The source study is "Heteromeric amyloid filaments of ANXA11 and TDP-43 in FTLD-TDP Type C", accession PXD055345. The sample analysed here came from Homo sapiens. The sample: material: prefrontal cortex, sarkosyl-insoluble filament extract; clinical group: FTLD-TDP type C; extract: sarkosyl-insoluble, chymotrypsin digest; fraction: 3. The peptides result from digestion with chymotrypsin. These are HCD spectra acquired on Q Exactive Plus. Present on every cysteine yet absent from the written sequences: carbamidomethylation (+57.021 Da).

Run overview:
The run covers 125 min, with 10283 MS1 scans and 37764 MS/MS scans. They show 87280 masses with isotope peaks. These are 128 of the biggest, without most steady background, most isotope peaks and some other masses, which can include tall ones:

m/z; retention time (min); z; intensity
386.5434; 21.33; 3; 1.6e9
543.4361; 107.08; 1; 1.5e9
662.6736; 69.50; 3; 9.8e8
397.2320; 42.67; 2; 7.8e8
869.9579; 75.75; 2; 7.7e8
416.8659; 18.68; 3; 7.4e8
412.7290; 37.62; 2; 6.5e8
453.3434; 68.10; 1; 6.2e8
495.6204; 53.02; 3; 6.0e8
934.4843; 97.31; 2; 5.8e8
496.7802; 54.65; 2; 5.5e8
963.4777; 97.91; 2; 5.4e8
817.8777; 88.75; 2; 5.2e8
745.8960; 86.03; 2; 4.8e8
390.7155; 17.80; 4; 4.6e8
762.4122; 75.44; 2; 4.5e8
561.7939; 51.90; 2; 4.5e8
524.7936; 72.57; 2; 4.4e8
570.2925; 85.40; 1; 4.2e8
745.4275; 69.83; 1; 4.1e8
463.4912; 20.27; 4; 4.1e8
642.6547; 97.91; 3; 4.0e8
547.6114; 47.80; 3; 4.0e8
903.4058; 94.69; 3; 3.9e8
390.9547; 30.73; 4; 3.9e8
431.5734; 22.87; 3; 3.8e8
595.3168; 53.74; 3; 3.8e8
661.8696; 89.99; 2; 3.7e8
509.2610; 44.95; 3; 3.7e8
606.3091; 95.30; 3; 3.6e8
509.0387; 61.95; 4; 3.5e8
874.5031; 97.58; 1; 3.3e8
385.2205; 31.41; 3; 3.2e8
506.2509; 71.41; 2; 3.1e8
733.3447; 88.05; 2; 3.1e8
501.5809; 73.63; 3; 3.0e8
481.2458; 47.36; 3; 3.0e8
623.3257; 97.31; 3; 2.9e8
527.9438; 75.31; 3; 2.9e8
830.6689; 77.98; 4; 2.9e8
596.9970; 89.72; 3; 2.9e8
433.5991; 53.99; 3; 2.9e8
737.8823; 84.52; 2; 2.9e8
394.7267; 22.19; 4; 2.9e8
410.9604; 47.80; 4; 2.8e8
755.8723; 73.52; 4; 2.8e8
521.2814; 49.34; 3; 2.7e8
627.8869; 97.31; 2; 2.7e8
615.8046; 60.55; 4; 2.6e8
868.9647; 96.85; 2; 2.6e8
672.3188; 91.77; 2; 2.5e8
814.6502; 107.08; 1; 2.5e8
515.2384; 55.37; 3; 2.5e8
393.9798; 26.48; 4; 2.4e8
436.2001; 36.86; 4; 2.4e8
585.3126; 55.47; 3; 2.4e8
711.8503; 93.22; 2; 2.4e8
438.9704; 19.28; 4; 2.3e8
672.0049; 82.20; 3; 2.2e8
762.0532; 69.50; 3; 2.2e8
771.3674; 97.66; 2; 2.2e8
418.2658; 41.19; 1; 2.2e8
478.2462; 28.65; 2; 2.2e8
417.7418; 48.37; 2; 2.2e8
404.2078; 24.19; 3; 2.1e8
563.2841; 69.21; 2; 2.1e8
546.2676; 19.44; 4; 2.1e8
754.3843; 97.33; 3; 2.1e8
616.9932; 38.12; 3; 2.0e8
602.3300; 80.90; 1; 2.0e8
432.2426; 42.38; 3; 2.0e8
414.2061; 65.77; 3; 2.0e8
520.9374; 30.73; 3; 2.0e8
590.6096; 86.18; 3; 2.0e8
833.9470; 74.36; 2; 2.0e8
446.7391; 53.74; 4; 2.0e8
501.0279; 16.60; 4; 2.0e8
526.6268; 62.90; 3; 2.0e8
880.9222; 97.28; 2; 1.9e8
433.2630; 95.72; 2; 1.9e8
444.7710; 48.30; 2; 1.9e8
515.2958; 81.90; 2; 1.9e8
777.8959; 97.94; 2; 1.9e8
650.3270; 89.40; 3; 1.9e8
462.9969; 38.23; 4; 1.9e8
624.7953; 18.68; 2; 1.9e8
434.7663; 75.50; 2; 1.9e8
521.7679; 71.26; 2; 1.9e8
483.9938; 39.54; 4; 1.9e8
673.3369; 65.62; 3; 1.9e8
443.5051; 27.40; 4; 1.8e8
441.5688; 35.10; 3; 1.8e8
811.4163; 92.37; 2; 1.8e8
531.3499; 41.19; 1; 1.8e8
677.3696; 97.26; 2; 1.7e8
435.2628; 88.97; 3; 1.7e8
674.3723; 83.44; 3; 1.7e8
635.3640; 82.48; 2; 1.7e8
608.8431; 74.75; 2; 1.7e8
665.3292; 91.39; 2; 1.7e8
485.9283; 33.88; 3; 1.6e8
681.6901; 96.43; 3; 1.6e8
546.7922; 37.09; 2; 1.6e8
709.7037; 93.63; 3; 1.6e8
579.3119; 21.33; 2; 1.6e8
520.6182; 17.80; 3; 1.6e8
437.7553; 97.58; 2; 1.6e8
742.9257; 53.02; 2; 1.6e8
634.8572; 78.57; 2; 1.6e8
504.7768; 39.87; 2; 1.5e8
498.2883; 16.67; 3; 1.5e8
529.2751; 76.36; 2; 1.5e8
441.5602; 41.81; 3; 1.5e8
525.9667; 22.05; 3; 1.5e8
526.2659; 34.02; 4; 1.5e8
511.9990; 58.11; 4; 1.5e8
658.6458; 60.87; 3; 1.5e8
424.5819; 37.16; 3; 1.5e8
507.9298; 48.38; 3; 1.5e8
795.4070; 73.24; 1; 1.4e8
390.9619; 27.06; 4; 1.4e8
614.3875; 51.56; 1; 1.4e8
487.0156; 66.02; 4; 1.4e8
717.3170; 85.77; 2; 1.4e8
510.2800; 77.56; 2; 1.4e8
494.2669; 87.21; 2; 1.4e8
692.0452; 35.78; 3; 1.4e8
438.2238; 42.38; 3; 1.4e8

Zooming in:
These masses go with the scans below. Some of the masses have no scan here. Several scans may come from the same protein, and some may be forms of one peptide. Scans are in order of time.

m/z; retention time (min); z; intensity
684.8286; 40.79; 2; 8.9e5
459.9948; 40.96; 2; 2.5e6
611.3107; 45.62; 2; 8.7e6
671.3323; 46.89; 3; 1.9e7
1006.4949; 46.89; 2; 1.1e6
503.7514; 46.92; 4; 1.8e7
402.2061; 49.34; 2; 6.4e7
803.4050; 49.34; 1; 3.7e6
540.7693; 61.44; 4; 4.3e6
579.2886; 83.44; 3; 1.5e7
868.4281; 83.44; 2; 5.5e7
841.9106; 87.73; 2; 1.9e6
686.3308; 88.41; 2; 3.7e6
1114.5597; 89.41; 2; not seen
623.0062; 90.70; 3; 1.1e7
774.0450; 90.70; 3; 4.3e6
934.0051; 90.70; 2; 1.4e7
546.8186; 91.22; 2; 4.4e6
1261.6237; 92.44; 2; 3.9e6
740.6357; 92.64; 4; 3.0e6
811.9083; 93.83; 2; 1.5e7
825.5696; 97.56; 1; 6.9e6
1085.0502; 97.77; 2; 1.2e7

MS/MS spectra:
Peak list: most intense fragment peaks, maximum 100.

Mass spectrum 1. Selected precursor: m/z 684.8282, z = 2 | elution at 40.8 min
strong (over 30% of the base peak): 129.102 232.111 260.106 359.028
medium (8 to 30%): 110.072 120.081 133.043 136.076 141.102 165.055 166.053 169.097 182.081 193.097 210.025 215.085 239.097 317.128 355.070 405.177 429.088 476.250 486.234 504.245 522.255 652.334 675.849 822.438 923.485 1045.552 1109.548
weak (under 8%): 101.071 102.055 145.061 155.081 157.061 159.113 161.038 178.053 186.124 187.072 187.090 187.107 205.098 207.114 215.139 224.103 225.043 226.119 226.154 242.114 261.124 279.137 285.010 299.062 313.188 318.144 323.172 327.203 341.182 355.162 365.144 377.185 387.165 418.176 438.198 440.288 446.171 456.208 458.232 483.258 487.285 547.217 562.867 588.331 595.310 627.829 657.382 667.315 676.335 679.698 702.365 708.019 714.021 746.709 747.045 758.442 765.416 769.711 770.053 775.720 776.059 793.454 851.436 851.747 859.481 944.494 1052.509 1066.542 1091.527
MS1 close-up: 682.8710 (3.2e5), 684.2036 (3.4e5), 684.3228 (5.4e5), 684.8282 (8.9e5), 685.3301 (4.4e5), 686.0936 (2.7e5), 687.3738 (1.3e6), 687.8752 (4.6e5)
Peak identities: 166.053 (y1), 279.137 (y2), 595.310 (y5), 652.334 (y6), 765.416 (y7), 822.438 (y8), 923.485 (y9), 1109.548 (y11), 260.106 (b2), 317.128 (b3), 446.171 (b4), 547.217 (b5), 215.139 (y2-CH4SO), 261.124 (y2-H2O), 588.331 (y6-CH4SO), 758.442 (y8-CH4SO), 859.481 (y9-CH4SO), 1045.552 (y11-CH4SO), 486.234 (b10-H2O++), 133.043 (a1), 232.111 (a2), 418.176 (a4), 102.055 (E immonium)
Top candidate: CVGETGIGKSTLM[Oxidation]
Probability correct: 0.50
Other contenders: CVGETGLGKSTLM[Oxidation] [0.50]

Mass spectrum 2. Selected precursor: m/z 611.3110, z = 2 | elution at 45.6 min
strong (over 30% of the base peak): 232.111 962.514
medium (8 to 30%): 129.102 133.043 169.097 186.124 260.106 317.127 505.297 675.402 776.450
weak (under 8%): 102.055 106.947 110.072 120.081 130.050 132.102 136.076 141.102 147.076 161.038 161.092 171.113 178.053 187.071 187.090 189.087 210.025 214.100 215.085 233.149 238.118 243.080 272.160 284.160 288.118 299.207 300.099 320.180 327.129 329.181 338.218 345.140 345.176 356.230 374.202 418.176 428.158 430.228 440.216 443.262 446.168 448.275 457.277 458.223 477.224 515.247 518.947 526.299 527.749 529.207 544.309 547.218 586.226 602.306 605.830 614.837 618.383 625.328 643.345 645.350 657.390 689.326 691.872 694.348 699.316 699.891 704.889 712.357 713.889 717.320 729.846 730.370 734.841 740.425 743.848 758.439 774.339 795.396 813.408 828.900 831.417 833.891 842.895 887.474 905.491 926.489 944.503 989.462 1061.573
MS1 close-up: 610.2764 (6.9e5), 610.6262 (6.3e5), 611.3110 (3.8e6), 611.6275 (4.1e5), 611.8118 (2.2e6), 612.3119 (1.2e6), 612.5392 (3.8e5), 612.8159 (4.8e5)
Peak identities: 132.102 (y1), 233.149 (y2), 320.180 (y3), 448.275 (y4), 505.297 (y5), 618.383 (y6), 675.402 (y7), 776.450 (y8), 905.491 (y9), 962.514 (y10), 1061.573 (y11), 260.106 (b2), 317.127 (b3), 446.168 (b4), 547.218 (b5), 717.320 (b7), 774.339 (b8), 989.462 (b10), 657.390 (y7-H2O), 758.439 (y8-H2O), 887.474 (y9-H2O), 944.503 (y10-H2O), 428.158 (b4-H2O), 529.207 (b5-H2O), 586.226 (b6-H2O), 699.316 (b7-H2O), 133.043 (a1), 232.111 (a2), 418.176 (a4), 689.326 (a7), 602.306 (p-H2O++), 161.092 (int ST-CO), 171.113 (int GL), 186.124 (int GK), 187.071 (int GE), 189.087 (int ST), 272.160 (int TGL), 288.118 (int GET), 299.207 (int LGK), 329.181 (int TGLG), 345.140 (int GETG), 356.230 (int GLGK), 374.202 (int GKST), 102.055 (E immonium)
Top candidate: CVGETGLGKSTL
Probability correct: 0.50
Other contenders: CVGETGIGKSTL [0.50]

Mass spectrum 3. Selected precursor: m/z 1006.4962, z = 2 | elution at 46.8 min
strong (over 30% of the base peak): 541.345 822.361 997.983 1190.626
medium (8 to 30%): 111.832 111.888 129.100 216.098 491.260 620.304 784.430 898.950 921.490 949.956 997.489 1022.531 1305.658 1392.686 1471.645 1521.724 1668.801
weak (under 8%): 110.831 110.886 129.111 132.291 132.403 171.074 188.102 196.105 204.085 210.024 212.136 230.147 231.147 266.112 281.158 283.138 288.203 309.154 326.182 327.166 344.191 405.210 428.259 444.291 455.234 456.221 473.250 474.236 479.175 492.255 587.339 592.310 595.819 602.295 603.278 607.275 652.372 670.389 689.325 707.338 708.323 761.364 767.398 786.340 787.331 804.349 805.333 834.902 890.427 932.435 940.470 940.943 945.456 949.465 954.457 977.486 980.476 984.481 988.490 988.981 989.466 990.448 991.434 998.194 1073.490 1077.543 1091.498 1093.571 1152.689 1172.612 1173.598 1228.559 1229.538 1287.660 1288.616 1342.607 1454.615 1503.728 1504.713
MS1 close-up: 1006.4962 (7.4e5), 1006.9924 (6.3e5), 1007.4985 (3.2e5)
Peak identities: 288.203 (y2), 444.291 (y4), 541.345 (y5), 670.389 (y6), 784.430 (y7), 921.490 (y8), 1022.531 (y9), 1093.571 (y10), 1190.626 (y11), 595.819 (y11++), 1305.658 (y12), 1392.686 (y13), 1521.724 (y14), 761.364 (y14++), 1668.801 (y15), 834.902 (y15++), 898.950 (y16++), 949.465 (y17++), 216.098 (b2), 344.191 (b3), 491.260 (b4), 620.304 (b5), 707.338 (b6), 822.361 (b7), 990.448 (b9), 1091.498 (b10), 1228.559 (b11), 1342.607 (b12), 1471.645 (b13), 940.943 (b17++), 652.372 (y6-H2O), 767.398 (y7-NH3), 1172.612 (y11-H2O), 1173.598 (y11-NH3), 1287.660 (y12-H2O), 1288.616 (y12-NH3), 1503.728 (y14-H2O), 1504.713 (y14-NH3), 890.427 (y16-NH3++), 940.470 (y17-H2O++), 326.182 (b3-H2O), 327.166 (b3-NH3), 473.250 (b4-H2O), 474.236 (b4-NH3), 602.295 (b5-H2O), 603.278 (b5-NH3), 689.325 (b6-H2O), 804.349 (b7-H2O), 805.333 (b7-NH3), 1073.490 (b10-H2O), 1454.615 (b13-NH3), 932.435 (b17-NH3++), 188.102 (a2), 592.310 (a5), 997.489 (p-H2O++), 997.983 (p-NH3++), 405.210 (int KFE), 479.175 (int FESD)
Top candidate: NTKFESDPATHNEPGVRL
Probability correct: 0.99
Other contenders: none close

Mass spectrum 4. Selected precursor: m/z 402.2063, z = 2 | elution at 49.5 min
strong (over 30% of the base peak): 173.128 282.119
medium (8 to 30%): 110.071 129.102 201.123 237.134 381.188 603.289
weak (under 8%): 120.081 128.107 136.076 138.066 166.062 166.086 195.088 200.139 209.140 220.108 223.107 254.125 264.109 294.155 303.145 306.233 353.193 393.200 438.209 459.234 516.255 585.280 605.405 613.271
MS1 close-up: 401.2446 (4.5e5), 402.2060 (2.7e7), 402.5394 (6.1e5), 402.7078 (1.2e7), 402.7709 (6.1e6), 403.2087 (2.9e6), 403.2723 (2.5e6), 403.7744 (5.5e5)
Peak identities: 166.086 (y1), 223.107 (y2), 459.234 (y4), 516.255 (y5), 603.289 (y6), 201.123 (b2), 585.280 (y6-H2O), 173.128 (a2), 393.200 (p-H2O++), 195.088 (int GH), 209.140 (int HV-CO), 237.134 (int HV), 264.109 (int SGH-H2O), 282.119 (int SGH), 294.155 (int GHV), 381.188 (int SGHV), 110.071 (H immonium), 120.081 (F immonium)
Top candidate: SLSGHVGF
Probability correct: 0.99
Other contenders: none close

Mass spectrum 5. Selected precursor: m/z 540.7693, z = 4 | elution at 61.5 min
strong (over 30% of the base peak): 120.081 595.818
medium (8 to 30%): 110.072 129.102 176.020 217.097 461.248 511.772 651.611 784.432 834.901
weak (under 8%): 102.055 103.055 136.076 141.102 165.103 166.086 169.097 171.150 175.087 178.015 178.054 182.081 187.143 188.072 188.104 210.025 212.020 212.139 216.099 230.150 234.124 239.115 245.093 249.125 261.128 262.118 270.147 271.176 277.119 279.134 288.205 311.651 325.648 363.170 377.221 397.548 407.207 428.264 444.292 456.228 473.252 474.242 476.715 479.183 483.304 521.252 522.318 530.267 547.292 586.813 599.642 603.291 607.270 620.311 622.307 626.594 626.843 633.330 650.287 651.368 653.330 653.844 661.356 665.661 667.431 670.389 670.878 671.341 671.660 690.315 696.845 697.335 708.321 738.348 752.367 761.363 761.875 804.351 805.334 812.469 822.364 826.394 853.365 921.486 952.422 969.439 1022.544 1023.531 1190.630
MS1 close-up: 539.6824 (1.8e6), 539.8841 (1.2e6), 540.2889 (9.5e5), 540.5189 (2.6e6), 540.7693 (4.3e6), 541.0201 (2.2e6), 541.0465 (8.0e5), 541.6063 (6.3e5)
Peak identities: 288.205 (y2), 444.292 (y4), 271.176 (y5++), 670.389 (y6), 784.432 (y7), 921.486 (y8), 461.248 (y8++), 1022.544 (y9), 511.772 (y9++), 547.292 (y10++), 1190.630 (y11), 595.818 (y11++), 397.548 (y11+++), 653.330 (y12++), 696.845 (y13++), 761.363 (y14++), 834.901 (y15++), 599.642 (y16+++), 671.341 (y18+++), 262.118 (b2), 363.170 (b3), 969.439 (b8), 586.813 (y11-H2O++), 752.367 (y14-H2O++), 826.394 (y15-NH3++), 245.093 (b2-NH3), 473.252 (b4-H2O), 474.242 (b4-NH3), 620.311 (b5-H2O), 234.124 (a2), 141.102 (int PA-CO), 169.097 (int PA), 188.104 (int NT-CO), 212.139 (int TK-H2O), 216.099 (int NT), 230.150 (int TK), 239.115 (int TH), 249.125 (int FE-CO), 270.147 (int PAT), 277.119 (int FE), 377.221 (int TKF), 407.207 (int PATH), 650.287 (int PATHNE), 102.055 (E immonium), 110.072 (H immonium), 120.081 (F immonium)
Top candidate: FNTKFESDPATHNEPGVRL with an M+1 precursor
Probability correct: 0.99
Other contenders: none close

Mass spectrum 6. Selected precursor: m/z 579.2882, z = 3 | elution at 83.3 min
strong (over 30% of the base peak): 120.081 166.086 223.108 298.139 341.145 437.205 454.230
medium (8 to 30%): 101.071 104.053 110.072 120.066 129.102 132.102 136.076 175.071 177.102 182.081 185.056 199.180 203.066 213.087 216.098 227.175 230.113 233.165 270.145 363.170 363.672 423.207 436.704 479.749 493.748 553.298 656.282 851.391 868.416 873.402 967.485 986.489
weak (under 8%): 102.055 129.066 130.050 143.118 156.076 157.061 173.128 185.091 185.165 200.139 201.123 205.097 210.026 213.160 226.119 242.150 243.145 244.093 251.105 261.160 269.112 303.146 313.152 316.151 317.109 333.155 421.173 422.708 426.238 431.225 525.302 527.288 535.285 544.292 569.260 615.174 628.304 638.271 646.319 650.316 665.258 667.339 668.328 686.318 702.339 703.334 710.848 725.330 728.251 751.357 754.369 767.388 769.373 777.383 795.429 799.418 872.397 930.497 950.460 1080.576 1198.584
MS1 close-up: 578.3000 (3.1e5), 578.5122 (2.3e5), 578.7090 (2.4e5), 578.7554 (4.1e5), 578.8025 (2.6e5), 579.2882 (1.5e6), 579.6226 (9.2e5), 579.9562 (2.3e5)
Peak identities: 166.086 (y1), 223.108 (y2), 754.369 (y7), 868.416 (y8), 967.485 (y9), 1080.576 (y10), 710.848 (y13++), 767.388 (y14++), 203.066 (b2), 316.151 (b3), 656.282 (b6), 769.373 (b7), 205.097 (y2-H2O), 333.155 (y3-H2O), 421.173 (y4-NH3), 851.391 (y8-NH3), 950.460 (y9-NH3), 702.339 (y13-NH3++), 185.056 (b2-H2O), 298.139 (b3-H2O), 638.271 (b6-H2O), 751.357 (b7-H2O), 777.383 (b15-NH3++), 175.071 (a2), 341.145 (int PDQ), 431.225 (int NKST), 454.230 (int LPDQ), 553.298 (int PDQLV), 667.339 (int PDQLVN), 101.071 (Q immonium), 120.081 (F immonium)
Top candidate: DSLPDQLVNKSTSQGF
Probability correct: 0.99
Other contenders: none close

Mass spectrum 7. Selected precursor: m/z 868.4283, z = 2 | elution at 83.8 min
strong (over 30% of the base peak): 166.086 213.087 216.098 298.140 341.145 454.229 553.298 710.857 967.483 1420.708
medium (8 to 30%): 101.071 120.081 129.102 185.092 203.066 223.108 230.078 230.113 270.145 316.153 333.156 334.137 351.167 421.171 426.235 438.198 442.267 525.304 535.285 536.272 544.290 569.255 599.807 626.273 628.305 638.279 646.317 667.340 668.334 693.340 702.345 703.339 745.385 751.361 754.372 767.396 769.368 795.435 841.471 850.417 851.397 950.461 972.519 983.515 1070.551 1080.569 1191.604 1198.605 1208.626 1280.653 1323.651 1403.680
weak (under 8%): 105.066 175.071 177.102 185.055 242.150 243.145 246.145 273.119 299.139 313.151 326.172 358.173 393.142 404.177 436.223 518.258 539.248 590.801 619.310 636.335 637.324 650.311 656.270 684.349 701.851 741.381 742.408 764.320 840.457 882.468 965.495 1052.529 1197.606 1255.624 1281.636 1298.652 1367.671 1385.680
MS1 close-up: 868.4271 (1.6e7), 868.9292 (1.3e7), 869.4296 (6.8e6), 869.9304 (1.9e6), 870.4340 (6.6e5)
Same neutral mass as scan 6, in a different charge state and at about the same time. Recurring here: that scan's b7, y1, y2, y7, y9, y10, y13++ and y14++.
Peak identities: 166.086 (y1), 223.108 (y2), 351.167 (y3), 438.198 (y4), 539.248 (y5), 626.273 (y6), 754.372 (y7), 967.483 (y9), 1080.569 (y10), 1208.626 (y11), 1323.651 (y12), 1420.708 (y13), 710.857 (y13++), 767.396 (y14++), 203.066 (b2), 316.153 (b3), 769.368 (b7), 1197.606 (b11), 1298.652 (b12), 1385.680 (b13), 693.340 (b13++), 333.156 (y3-H2O), 334.137 (y3-NH3), 421.171 (y4-NH3), 851.397 (y8-NH3), 950.461 (y9-NH3), 1191.604 (y11-NH3), 1403.680 (y13-NH3), 701.851 (y13-H2O++), 702.345 (y13-NH3++), 185.055 (b2-H2O), 298.140 (b3-H2O), 638.279 (b6-H2O), 751.361 (b7-H2O), 590.801 (b11-NH3++), 1280.653 (b12-H2O), 1281.636 (b12-NH3), 1367.671 (b13-H2O), 684.349 (b13-H2O++), 175.071 (a2), 741.381 (a7), 185.092 (int PD-CO), 213.087 (int PD), 216.098 (int SQ), 242.150 (int QL), 243.145 (int NK), 273.119 (int SQG), 326.172 (int LPD), 341.145 (int PDQ), 404.177 (int STSQ), 454.229 (int LPDQ), 553.298 (int PDQLV), 667.340 (int PDQLVN), 101.071 (Q immonium), 120.081 (F immonium)
Top candidate: DSLPDQLVNKSTSQGF
Probability correct: 0.99
Other contenders: none close

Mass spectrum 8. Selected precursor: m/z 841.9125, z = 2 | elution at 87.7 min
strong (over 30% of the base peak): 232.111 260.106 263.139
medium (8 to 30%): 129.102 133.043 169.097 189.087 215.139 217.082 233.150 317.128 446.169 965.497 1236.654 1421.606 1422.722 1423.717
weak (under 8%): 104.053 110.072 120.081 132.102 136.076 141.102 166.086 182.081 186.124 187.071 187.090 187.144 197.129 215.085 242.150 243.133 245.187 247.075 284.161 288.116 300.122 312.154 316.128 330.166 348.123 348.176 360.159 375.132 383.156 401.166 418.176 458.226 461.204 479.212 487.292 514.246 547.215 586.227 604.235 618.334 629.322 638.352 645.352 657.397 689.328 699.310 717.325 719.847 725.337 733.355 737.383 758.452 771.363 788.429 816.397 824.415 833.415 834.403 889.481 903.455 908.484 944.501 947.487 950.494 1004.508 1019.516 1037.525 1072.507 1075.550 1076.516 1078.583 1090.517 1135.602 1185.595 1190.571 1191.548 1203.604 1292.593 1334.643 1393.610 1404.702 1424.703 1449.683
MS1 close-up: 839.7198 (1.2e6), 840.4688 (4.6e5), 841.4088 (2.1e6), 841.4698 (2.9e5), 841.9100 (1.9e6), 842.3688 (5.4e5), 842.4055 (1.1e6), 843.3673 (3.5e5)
Peak identities: 132.102 (y1), 233.150 (y2), 348.176 (y3), 479.212 (y4), 908.484 (y8), 965.497 (y9), 1078.583 (y10), 1135.602 (y11), 1236.654 (y12), 1422.722 (y14), 260.106 (b2), 317.128 (b3), 446.169 (b4), 547.215 (b5), 604.235 (b6), 717.325 (b7), 1090.517 (b11), 1203.604 (b12), 1334.643 (b13), 1449.683 (b14), 725.337 (b14++), 215.139 (y2-H2O), 330.166 (y3-H2O), 461.204 (y4-H2O), 947.487 (y9-H2O), 1404.702 (y14-H2O), 586.227 (b6-H2O), 699.310 (b7-H2O), 1072.507 (b11-H2O), 1185.595 (b12-H2O), 133.043 (a1), 232.111 (a2), 418.176 (a4), 689.328 (a7), 186.124 (int GK), 187.071 (int GE), 189.087 (int ST), 217.082 (int DT), 247.075 (int MD), 348.123 (int MDT), 360.159 (int LMD), 104.053 (M immonium), 1423.717 (y14 iso1)
Top candidate: CVGETGLGKSTLMDTL with an M+1 precursor
Probability correct: 0.50
Other contenders: CVGETGIGKSTLMDTL with an M+1 precursor [0.50]

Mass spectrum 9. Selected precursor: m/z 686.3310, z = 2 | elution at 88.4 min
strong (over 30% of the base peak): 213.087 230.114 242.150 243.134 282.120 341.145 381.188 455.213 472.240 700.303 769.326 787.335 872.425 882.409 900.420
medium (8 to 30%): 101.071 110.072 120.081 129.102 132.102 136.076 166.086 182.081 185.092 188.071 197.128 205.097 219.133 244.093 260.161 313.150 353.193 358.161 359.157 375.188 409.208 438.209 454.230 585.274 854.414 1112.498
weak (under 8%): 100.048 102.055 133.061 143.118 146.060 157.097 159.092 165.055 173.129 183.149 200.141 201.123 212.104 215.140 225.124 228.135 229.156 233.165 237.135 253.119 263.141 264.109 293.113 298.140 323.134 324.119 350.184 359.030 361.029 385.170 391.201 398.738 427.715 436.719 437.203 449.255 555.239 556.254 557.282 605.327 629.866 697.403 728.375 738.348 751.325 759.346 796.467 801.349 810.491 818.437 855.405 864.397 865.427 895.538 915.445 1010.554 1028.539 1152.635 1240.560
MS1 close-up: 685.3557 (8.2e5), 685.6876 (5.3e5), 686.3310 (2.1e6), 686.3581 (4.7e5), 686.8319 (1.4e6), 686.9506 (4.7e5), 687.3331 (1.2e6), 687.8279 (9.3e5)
Peak identities: 132.102 (y1), 260.161 (y2), 375.188 (y3), 472.240 (y4), 282.120 (b3), 381.188 (b4), 438.209 (b5), 585.274 (b6), 700.303 (b7), 787.335 (b8), 900.420 (b9), 1112.498 (b11), 1240.560 (b12), 242.150 (y2-H2O), 243.134 (y2-NH3), 358.161 (y3-NH3), 454.230 (y4-H2O), 455.213 (y4-NH3), 264.109 (b3-H2O), 769.326 (b8-H2O), 385.170 (b8-H2O++), 882.409 (b9-H2O), 353.193 (a4), 557.282 (a6), 759.346 (a8), 872.425 (a9), 129.102 (int VG-CO), 157.097 (int VG), 173.129 (int SL-CO), 185.092 (int PD-CO), 201.123 (int SL), 205.097 (int GF), 213.087 (int PD), 237.135 (int HV), 244.093 (int DQ), 341.145 (int PDQ), 101.071 (Q immonium), 110.072 (H immonium), 120.081 (F immonium)
Top candidate: SGHVGFDSLPDQL
Probability correct: 0.99
Other contenders: none close

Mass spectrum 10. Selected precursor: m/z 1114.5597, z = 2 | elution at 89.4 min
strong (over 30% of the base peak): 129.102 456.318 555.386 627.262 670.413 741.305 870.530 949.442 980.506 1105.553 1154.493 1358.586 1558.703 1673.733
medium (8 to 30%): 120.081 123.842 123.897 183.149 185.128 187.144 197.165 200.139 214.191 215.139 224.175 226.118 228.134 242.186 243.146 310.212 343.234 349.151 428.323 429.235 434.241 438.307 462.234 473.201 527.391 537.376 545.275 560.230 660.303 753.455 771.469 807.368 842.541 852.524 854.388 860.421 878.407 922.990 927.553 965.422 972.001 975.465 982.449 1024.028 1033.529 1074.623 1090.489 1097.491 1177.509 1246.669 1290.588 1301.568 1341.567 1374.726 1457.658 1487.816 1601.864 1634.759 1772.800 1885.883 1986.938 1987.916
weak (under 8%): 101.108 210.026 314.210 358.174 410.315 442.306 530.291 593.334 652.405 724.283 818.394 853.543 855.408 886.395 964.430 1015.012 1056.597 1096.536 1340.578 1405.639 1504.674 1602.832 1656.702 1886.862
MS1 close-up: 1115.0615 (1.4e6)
Peak identities: 627.262 (y5), 741.305 (y6), 854.388 (y7), 982.449 (y8), 1154.493 (y10), 1301.568 (y11), 1358.586 (y12), 1457.658 (y13), 1558.703 (y14), 1673.733 (y15), 1772.800 (y16), 1885.883 (y17), 1986.938 (y18), 242.186 (b2), 343.234 (b3), 456.318 (b4), 555.386 (b5), 670.413 (b6), 771.469 (b7), 870.530 (b8), 927.553 (b9), 1074.623 (b10), 1246.669 (b12), 1374.726 (b13), 1487.816 (b14), 1601.864 (b15), 922.990 (b17++), 980.506 (b18++), 1024.028 (b19++), 724.283 (y6-NH3), 964.430 (y8-H2O), 965.422 (y8-NH3), 1340.578 (y12-H2O), 1341.567 (y12-NH3), 1656.702 (y15-NH3), 224.175 (b2-H2O), 438.307 (b4-H2O), 537.376 (b5-H2O), 652.405 (b6-H2O), 753.455 (b7-H2O), 852.524 (b8-H2O), 972.001 (b18-NH3++), 1015.012 (b19-H2O++), 101.108 (a1), 214.191 (a2), 428.323 (a4), 527.391 (a5), 842.541 (a8), 1105.553 (p-H2O++), 187.144 (int LT-CO), 200.139 (int IN-CO), 215.139 (int LT), 228.134 (int IN), 243.146 (int NK), 314.210 (int TIV), 358.174 (int NKD), 429.235 (int TIVD), 473.201 (int NKDD), 120.081 (F immonium)
Top candidate: KLTIVDTVGFGDQINKDDSY
Probability correct: 0.99
Other contenders: none close

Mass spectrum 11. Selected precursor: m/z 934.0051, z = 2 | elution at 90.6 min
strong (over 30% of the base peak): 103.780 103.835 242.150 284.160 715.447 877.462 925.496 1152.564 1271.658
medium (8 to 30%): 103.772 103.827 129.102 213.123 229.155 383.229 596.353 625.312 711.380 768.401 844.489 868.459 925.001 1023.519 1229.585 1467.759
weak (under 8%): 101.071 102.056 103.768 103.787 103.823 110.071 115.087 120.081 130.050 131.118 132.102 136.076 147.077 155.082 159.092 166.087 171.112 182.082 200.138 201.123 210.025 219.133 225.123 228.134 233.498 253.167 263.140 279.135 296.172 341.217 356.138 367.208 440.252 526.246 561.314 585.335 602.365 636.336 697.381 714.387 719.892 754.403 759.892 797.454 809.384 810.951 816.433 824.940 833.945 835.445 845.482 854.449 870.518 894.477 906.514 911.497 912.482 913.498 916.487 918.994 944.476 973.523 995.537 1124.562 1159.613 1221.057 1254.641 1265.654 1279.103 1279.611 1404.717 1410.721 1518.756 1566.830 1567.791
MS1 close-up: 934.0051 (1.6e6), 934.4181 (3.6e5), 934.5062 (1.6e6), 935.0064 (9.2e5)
Peak identities: 132.102 (y1), 219.133 (y2), 602.365 (y5), 715.447 (y6), 844.489 (y7), 973.523 (y8), 1271.658 (y11), 636.336 (y11++), 714.387 (y12++), 213.123 (b2), 284.160 (b3), 383.229 (b4), 440.252 (b5), 596.353 (b6), 894.477 (b9), 1023.519 (b10), 1152.564 (b11), 1265.654 (b12), 711.380 (b13++), 768.401 (b14++), 824.940 (b15++), 868.459 (b16++), 201.123 (y2-H2O), 585.335 (y5-NH3), 1254.641 (y11-NH3), 1410.721 (y12-NH3), 1467.759 (y13-NH3), 1566.830 (y14-NH3), 877.462 (b9-NH3), 1404.717 (b13-NH3), 1518.756 (b14-NH3), 759.892 (b14-NH3++), 816.433 (b15-NH3++), 925.001 (p-H2O++), 925.496 (p-NH3++), 171.112 (int VA), 200.138 (int NL-CO), 228.134 (int NL), 102.056 (E immonium)
Top candidate: [Acetyl]-AVAVGRPSNEELRNLSL
Probability correct: 0.99
Other contenders: none close

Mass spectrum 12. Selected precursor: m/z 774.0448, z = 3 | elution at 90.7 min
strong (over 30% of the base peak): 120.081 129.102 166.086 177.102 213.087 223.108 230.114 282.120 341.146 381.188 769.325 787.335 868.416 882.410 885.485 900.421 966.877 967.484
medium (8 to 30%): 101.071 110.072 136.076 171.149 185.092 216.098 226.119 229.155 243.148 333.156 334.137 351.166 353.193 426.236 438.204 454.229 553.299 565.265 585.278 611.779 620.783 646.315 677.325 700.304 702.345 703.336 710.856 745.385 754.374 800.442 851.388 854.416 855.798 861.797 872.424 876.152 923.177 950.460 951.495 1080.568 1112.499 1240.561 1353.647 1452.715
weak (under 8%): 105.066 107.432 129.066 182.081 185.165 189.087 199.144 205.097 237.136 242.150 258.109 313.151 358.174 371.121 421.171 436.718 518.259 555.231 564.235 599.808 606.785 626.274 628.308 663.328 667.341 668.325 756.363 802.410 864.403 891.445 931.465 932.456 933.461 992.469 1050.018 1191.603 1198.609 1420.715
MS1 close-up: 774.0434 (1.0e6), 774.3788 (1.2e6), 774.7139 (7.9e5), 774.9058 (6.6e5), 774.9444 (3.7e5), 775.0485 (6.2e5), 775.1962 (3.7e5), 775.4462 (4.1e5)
Relative to scan 6, this peptide measures about 584.27 Da heavier. The peaks in common include scan 6's y1, y2, y7, y8, y9, y10 and y13++. Moved by the same mass: scan 6's b2 to 787.335 (b8 here), b3 to 900.421 (b9 here), b6 to 1240.561 (b12 here), b7 to 1353.647 (b13 here).
Peak identities: 166.086 (y1), 223.108 (y2), 351.166 (y3), 626.274 (y6), 754.374 (y7), 868.416 (y8), 967.484 (y9), 1080.568 (y10), 1420.715 (y13), 710.856 (y13++), 282.120 (b3), 381.188 (b4), 585.278 (b6), 700.304 (b7), 787.335 (b8), 900.421 (b9), 1112.499 (b11), 1240.561 (b12), 620.783 (b12++), 1353.647 (b13), 677.325 (b13++), 1452.715 (b14), 891.445 (b17++), 205.097 (y2-H2O), 333.156 (y3-H2O), 334.137 (y3-NH3), 421.171 (y4-NH3), 851.388 (y8-NH3), 950.460 (y9-NH3), 1191.603 (y11-NH3), 702.345 (y13-NH3++), 769.325 (b8-H2O), 882.410 (b9-H2O), 611.779 (b12-H2O++), 668.325 (b13-H2O++), 933.461 (b18-NH3++), 353.193 (a4), 872.424 (a9), 185.092 (int PD-CO), 189.087 (int ST), 213.087 (int PD), 216.098 (int SQ), 237.136 (int HV), 242.150 (int QL), 243.148 (int NK), 341.146 (int PDQ), 454.229 (int LPDQ), 553.299 (int PDQLV), 667.341 (int PDQLVN), 101.071 (Q immonium), 110.072 (H immonium), 120.081 (F immonium)
Top candidate: SGHVGFDSLPDQLVNKSTSQGF
Probability correct: 0.99
Other contenders: none close

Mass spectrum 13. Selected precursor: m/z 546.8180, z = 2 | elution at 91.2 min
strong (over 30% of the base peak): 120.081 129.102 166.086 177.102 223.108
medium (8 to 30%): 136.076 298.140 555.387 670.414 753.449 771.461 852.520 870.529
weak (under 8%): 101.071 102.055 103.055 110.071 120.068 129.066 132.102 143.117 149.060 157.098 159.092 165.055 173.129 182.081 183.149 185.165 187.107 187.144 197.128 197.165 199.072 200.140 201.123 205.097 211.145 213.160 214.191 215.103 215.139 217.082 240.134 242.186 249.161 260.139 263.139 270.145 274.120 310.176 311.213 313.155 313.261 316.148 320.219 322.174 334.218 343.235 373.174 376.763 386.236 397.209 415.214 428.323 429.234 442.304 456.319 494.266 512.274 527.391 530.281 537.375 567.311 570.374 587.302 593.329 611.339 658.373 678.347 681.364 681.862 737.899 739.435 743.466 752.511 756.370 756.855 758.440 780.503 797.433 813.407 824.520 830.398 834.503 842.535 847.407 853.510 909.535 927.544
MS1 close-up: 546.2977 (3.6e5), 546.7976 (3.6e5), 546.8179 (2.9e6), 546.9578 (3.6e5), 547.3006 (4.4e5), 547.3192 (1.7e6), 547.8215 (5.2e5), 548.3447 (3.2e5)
Compared with scan 10, this peptide measures about 1135.48 Da lighter. The peaks in common include scan 10's b2, b3, b4, b5, b6, b7, b8 and b9. Moved by the same mass: scan 10's y11 to 166.086 (y1 here), y12 to 223.108 (y2 here), y13 to 322.174 (y3 here).
Peak identities: 166.086 (y1), 223.108 (y2), 322.174 (y3), 242.186 (b2), 343.235 (b3), 456.319 (b4), 555.387 (b5), 670.414 (b6), 771.461 (b7), 386.236 (b7++), 870.529 (b8), 927.544 (b9), 205.097 (y2-H2O), 537.375 (b5-H2O), 753.449 (b7-H2O), 852.520 (b8-H2O), 853.510 (b8-NH3), 909.535 (b9-H2O), 214.191 (a2), 428.323 (a4), 527.391 (a5), 743.466 (a7), 842.535 (a8), 129.102 (int VG-CO), 157.098 (int VG), 173.129 (int TV-CO), 185.165 (int IV-CO), 187.107 (int VD-CO), 187.144 (int LT-CO), 197.128 (int LT-H2O), 199.072 (int DT-H2O), 201.123 (int TV), 213.160 (int IV), 215.103 (int VD), 215.139 (int LT), 217.082 (int DT), 298.140 (int VDT-H2O), 316.148 (int VDT), 373.174 (int DTVG), 429.234 (int TIVD), 120.081 (F immonium)
Top candidate: KLTIVDTVGF
Probability correct: 0.99
Other contenders: none close

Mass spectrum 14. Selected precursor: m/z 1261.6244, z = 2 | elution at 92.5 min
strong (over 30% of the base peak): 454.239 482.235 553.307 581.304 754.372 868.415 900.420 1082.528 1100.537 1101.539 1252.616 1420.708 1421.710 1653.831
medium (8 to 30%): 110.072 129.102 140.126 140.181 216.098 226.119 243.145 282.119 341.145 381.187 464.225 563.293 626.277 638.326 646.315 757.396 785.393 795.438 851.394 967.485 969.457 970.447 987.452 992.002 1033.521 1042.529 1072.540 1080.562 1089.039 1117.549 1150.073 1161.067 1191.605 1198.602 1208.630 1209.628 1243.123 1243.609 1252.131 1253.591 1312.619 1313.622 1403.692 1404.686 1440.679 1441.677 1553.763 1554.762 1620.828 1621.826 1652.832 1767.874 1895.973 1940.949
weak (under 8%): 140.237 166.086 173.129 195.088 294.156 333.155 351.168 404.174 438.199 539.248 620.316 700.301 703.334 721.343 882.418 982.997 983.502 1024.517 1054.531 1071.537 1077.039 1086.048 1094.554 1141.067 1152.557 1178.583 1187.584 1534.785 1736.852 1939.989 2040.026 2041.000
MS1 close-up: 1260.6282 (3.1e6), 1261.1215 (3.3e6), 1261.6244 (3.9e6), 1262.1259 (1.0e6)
Peak identities: 166.086 (y1), 351.168 (y3), 438.199 (y4), 539.248 (y5), 626.277 (y6), 754.372 (y7), 868.415 (y8), 967.485 (y9), 1080.562 (y10), 1209.628 (y11), 1421.710 (y13), 1534.785 (y14), 1621.826 (y15), 1736.852 (y16), 1940.949 (y18), 2040.026 (y19), 1089.039 (y20++), 1117.549 (y21++), 1161.067 (y22++), 482.235 (b5), 581.304 (b6), 638.326 (b7), 785.393 (b8), 900.420 (b9), 987.452 (b10), 1100.537 (b11), 1312.619 (b13), 1441.677 (b14), 721.343 (b14++), 1554.762 (b15), 1653.831 (b16), 1767.874 (b17), 1895.973 (b18), 992.002 (b19++), 1042.529 (b20++), 1086.048 (b21++), 1150.073 (b22++), 1178.583 (b23++), 333.155 (y3-H2O), 851.394 (y8-NH3), 1191.605 (y11-H2O), 1403.692 (y13-H2O), 1404.686 (y13-NH3), 1152.557 (y22-NH3++), 464.225 (b5-H2O), 563.293 (b6-H2O), 620.316 (b7-H2O), 882.418 (b9-H2O), 969.457 (b10-H2O), 1082.528 (b11-H2O), 982.997 (b19-H2O++), 983.502 (b19-NH3++), 1033.521 (b20-H2O++), 1077.039 (b21-H2O++), 1141.067 (b22-H2O++), 173.129 (a2), 1252.131 (p-H2O++), 1252.616 (p-NH3++), 195.088 (int GH), 216.098 (int SQ), 243.145 (int NK), 282.119 (int SGH), 294.156 (int GHV), 110.072 (H immonium), 1101.539 (b11 iso1), 1313.622 (b13 iso1)
Top candidate: SLSGHVGFDSLPDQ[Deamidated]LVNKSTSQGF with an M+1 precursor
Probability correct: 0.90
Other contenders: none close

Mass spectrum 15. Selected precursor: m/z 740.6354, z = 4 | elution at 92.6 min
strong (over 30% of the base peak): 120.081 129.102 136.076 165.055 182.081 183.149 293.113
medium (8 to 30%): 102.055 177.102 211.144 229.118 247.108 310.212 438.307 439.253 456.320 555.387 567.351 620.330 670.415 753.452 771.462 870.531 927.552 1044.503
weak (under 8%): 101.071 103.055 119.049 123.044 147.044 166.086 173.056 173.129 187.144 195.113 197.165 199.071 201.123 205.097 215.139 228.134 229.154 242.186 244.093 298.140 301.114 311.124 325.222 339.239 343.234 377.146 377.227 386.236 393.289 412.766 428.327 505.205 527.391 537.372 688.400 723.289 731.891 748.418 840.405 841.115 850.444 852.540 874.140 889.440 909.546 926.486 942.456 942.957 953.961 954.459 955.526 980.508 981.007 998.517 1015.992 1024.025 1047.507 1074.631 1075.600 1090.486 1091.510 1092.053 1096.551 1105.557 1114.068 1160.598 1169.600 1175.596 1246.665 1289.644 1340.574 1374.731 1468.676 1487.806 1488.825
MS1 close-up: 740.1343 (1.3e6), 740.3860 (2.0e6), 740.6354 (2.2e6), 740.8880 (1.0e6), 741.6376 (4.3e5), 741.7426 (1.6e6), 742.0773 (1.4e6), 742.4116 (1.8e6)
Peak identities: 182.081 (y1), 311.124 (y2), 620.330 (y5), 748.418 (y6), 998.517 (y8), 942.456 (y16++), 1015.992 (y17++), 1044.503 (y18++), 242.186 (b2), 343.234 (b3), 456.320 (b4), 555.387 (b5), 670.415 (b6), 771.462 (b7), 386.236 (b7++), 870.531 (b8), 927.552 (b9), 1074.631 (b10), 1246.665 (b12), 1374.731 (b13), 1487.806 (b14), 980.508 (b18++), 1024.025 (b19++), 1105.557 (b20++), 1169.600 (b21++), 293.113 (y2-H2O), 325.222 (b3-H2O), 438.307 (b4-H2O), 537.372 (b5-H2O), 753.452 (b7-H2O), 377.227 (b7-H2O++), 909.546 (b9-H2O), 1096.551 (b20-H2O++), 1160.598 (b21-H2O++), 428.327 (a4), 527.391 (a5), 173.056 (int GD), 173.129 (int TV-CO), 177.102 (int GF-CO), 183.149 (int PI-CO), 187.144 (int LT-CO), 201.123 (int TV), 205.097 (int GF), 211.144 (int PI), 215.139 (int LT), 228.134 (int IN), 229.118 (int VE), 244.093 (int DQ), 301.114 (int GDQ), 310.212 (int PIV), 339.239 (int KPI), 377.146 (int GFGD), 439.253 (int PIVE), 101.071 (Q immonium), 102.055 (E immonium), 120.081 (F immonium), 136.076 (Y immonium), 942.957 (y16++ iso1), 981.007 (b18++ iso1)
Top candidate: KLTIVDTVGFGDQINKDDSYKPIVEY with an M+2 precursor
Probability correct: 0.99
Other contenders: none close

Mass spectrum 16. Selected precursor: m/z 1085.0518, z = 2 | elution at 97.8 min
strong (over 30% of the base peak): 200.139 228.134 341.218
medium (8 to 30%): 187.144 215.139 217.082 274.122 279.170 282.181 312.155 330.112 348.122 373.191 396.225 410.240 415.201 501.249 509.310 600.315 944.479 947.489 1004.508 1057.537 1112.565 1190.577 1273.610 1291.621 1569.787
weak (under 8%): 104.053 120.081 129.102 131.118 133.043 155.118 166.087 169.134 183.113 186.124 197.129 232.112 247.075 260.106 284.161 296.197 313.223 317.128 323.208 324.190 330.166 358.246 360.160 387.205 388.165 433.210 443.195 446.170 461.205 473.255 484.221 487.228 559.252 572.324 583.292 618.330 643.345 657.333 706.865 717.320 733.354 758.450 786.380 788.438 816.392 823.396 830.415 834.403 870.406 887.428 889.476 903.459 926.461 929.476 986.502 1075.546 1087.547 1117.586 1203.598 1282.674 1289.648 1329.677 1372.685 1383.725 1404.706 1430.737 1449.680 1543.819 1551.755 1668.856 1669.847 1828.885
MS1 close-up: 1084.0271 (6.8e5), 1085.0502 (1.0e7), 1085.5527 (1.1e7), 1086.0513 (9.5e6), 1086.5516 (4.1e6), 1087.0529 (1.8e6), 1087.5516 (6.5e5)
Peak identities: 166.087 (y1), 279.170 (y2), 1112.565 (y10), 1282.674 (y12), 1383.725 (y13), 1569.787 (y15), 1668.856 (y16), 1828.885 (y17), 228.134 (b2), 341.218 (b3), 501.249 (b4), 600.315 (b5), 657.333 (b6), 786.380 (b7), 887.428 (b8), 1057.537 (b10), 1329.677 (b13), 1430.737 (b14), 1543.819 (b15), 1551.755 (y15-H2O), 323.208 (b3-H2O), 324.190 (b3-NH3), 484.221 (b4-NH3), 583.292 (b5-NH3), 870.406 (b8-NH3), 706.865 (b14-H2O++), 200.139 (a2), 313.223 (a3), 473.255 (a4), 572.324 (a5), 186.124 (int GK), 187.144 (int TL-CO), 197.129 (int TL-H2O), 215.139 (int TL), 217.082 (int DT), 232.112 (int CV-CO), 247.075 (int MD), 260.106 (int CV), 274.122 (int LC), 312.155 (int DTL-H2O), 317.128 (int CVG), 330.112 (int MDT-H2O), 330.166 (int DTL), 348.122 (int MDT), 360.160 (int LMD), 373.191 (int LCV), 387.205 (int ILC), 433.210 (int STLM), 446.170 (int CVGE), 461.205 (int TLMD), 104.053 (M immonium), 120.081 (F immonium), 133.043 (C(cam) immonium), 1669.847 (y16 iso1)
Top candidate: NILCVGETGIGKSTLMDTLF
Probability correct: 0.50
Other contenders: NILCVGETGLGKSTLMDTLF [0.50]

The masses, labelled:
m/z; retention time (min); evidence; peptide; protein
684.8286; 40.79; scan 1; CVGETGIGKSTLM[Oxidation] (I or L uncertain); SEPTIN11 (or a close relative)
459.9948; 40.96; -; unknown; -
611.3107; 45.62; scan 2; CVGETGLGKSTL (I or L uncertain); SEPTIN11 (or a close relative)
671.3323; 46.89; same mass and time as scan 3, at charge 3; NTKFESDPATHNEPGVRL; SEPTIN11
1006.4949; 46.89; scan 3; NTKFESDPATHNEPGVRL; SEPTIN11
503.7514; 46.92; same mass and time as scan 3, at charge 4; NTKFESDPATHNEPGVRL; SEPTIN11
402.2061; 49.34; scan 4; SLSGHVGF; SEPTIN11
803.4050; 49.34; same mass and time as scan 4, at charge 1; SLSGHVGF; SEPTIN11
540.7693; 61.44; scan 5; FNTKFESDPATHNEPGVRL with an M+1 precursor; SEPTIN11
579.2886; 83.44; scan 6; DSLPDQLVNKSTSQGF; SEPTIN11
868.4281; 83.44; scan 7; DSLPDQLVNKSTSQGF; SEPTIN11
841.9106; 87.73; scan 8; CVGETGLGKSTLMDTL with an M+1 precursor (I or L uncertain); SEPTIN11 (or a close relative)
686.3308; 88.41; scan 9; SGHVGFDSLPDQL; SEPTIN11
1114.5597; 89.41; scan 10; KLTIVDTVGFGDQINKDDSY; SEPTIN11
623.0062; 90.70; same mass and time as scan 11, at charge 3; [Acetyl]-AVAVGRPSNEELRNLSL; SEPTIN11
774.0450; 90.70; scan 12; SGHVGFDSLPDQLVNKSTSQGF; SEPTIN11
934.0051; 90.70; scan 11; [Acetyl]-AVAVGRPSNEELRNLSL; SEPTIN11
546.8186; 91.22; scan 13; KLTIVDTVGF; SEPTIN11
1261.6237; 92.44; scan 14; SLSGHVGFDSLPDQ[Deamidated]LVNKSTSQGF with an M+1 precursor; SEPTIN11
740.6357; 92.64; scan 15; KLTIVDTVGFGDQINKDDSYKPIVEY with an M+2 precursor; SEPTIN11
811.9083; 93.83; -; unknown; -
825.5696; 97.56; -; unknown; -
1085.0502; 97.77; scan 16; NILCVGETGIGKSTLMDTLF (I or L uncertain); SEPTIN11 (or a close relative)

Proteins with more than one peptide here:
- Scans 1, 2, 3, 4, 5, 6, 7, 8, 9, 10, 11, 12, 13, 14, 15 and 16: 15 peptides of Septin-11 (SEPTIN11, Q9NVA2). These scans cover residues 2-40, 43-80 and 95-120 of its 429 residues. 4 of the peptides could also come from a close relative.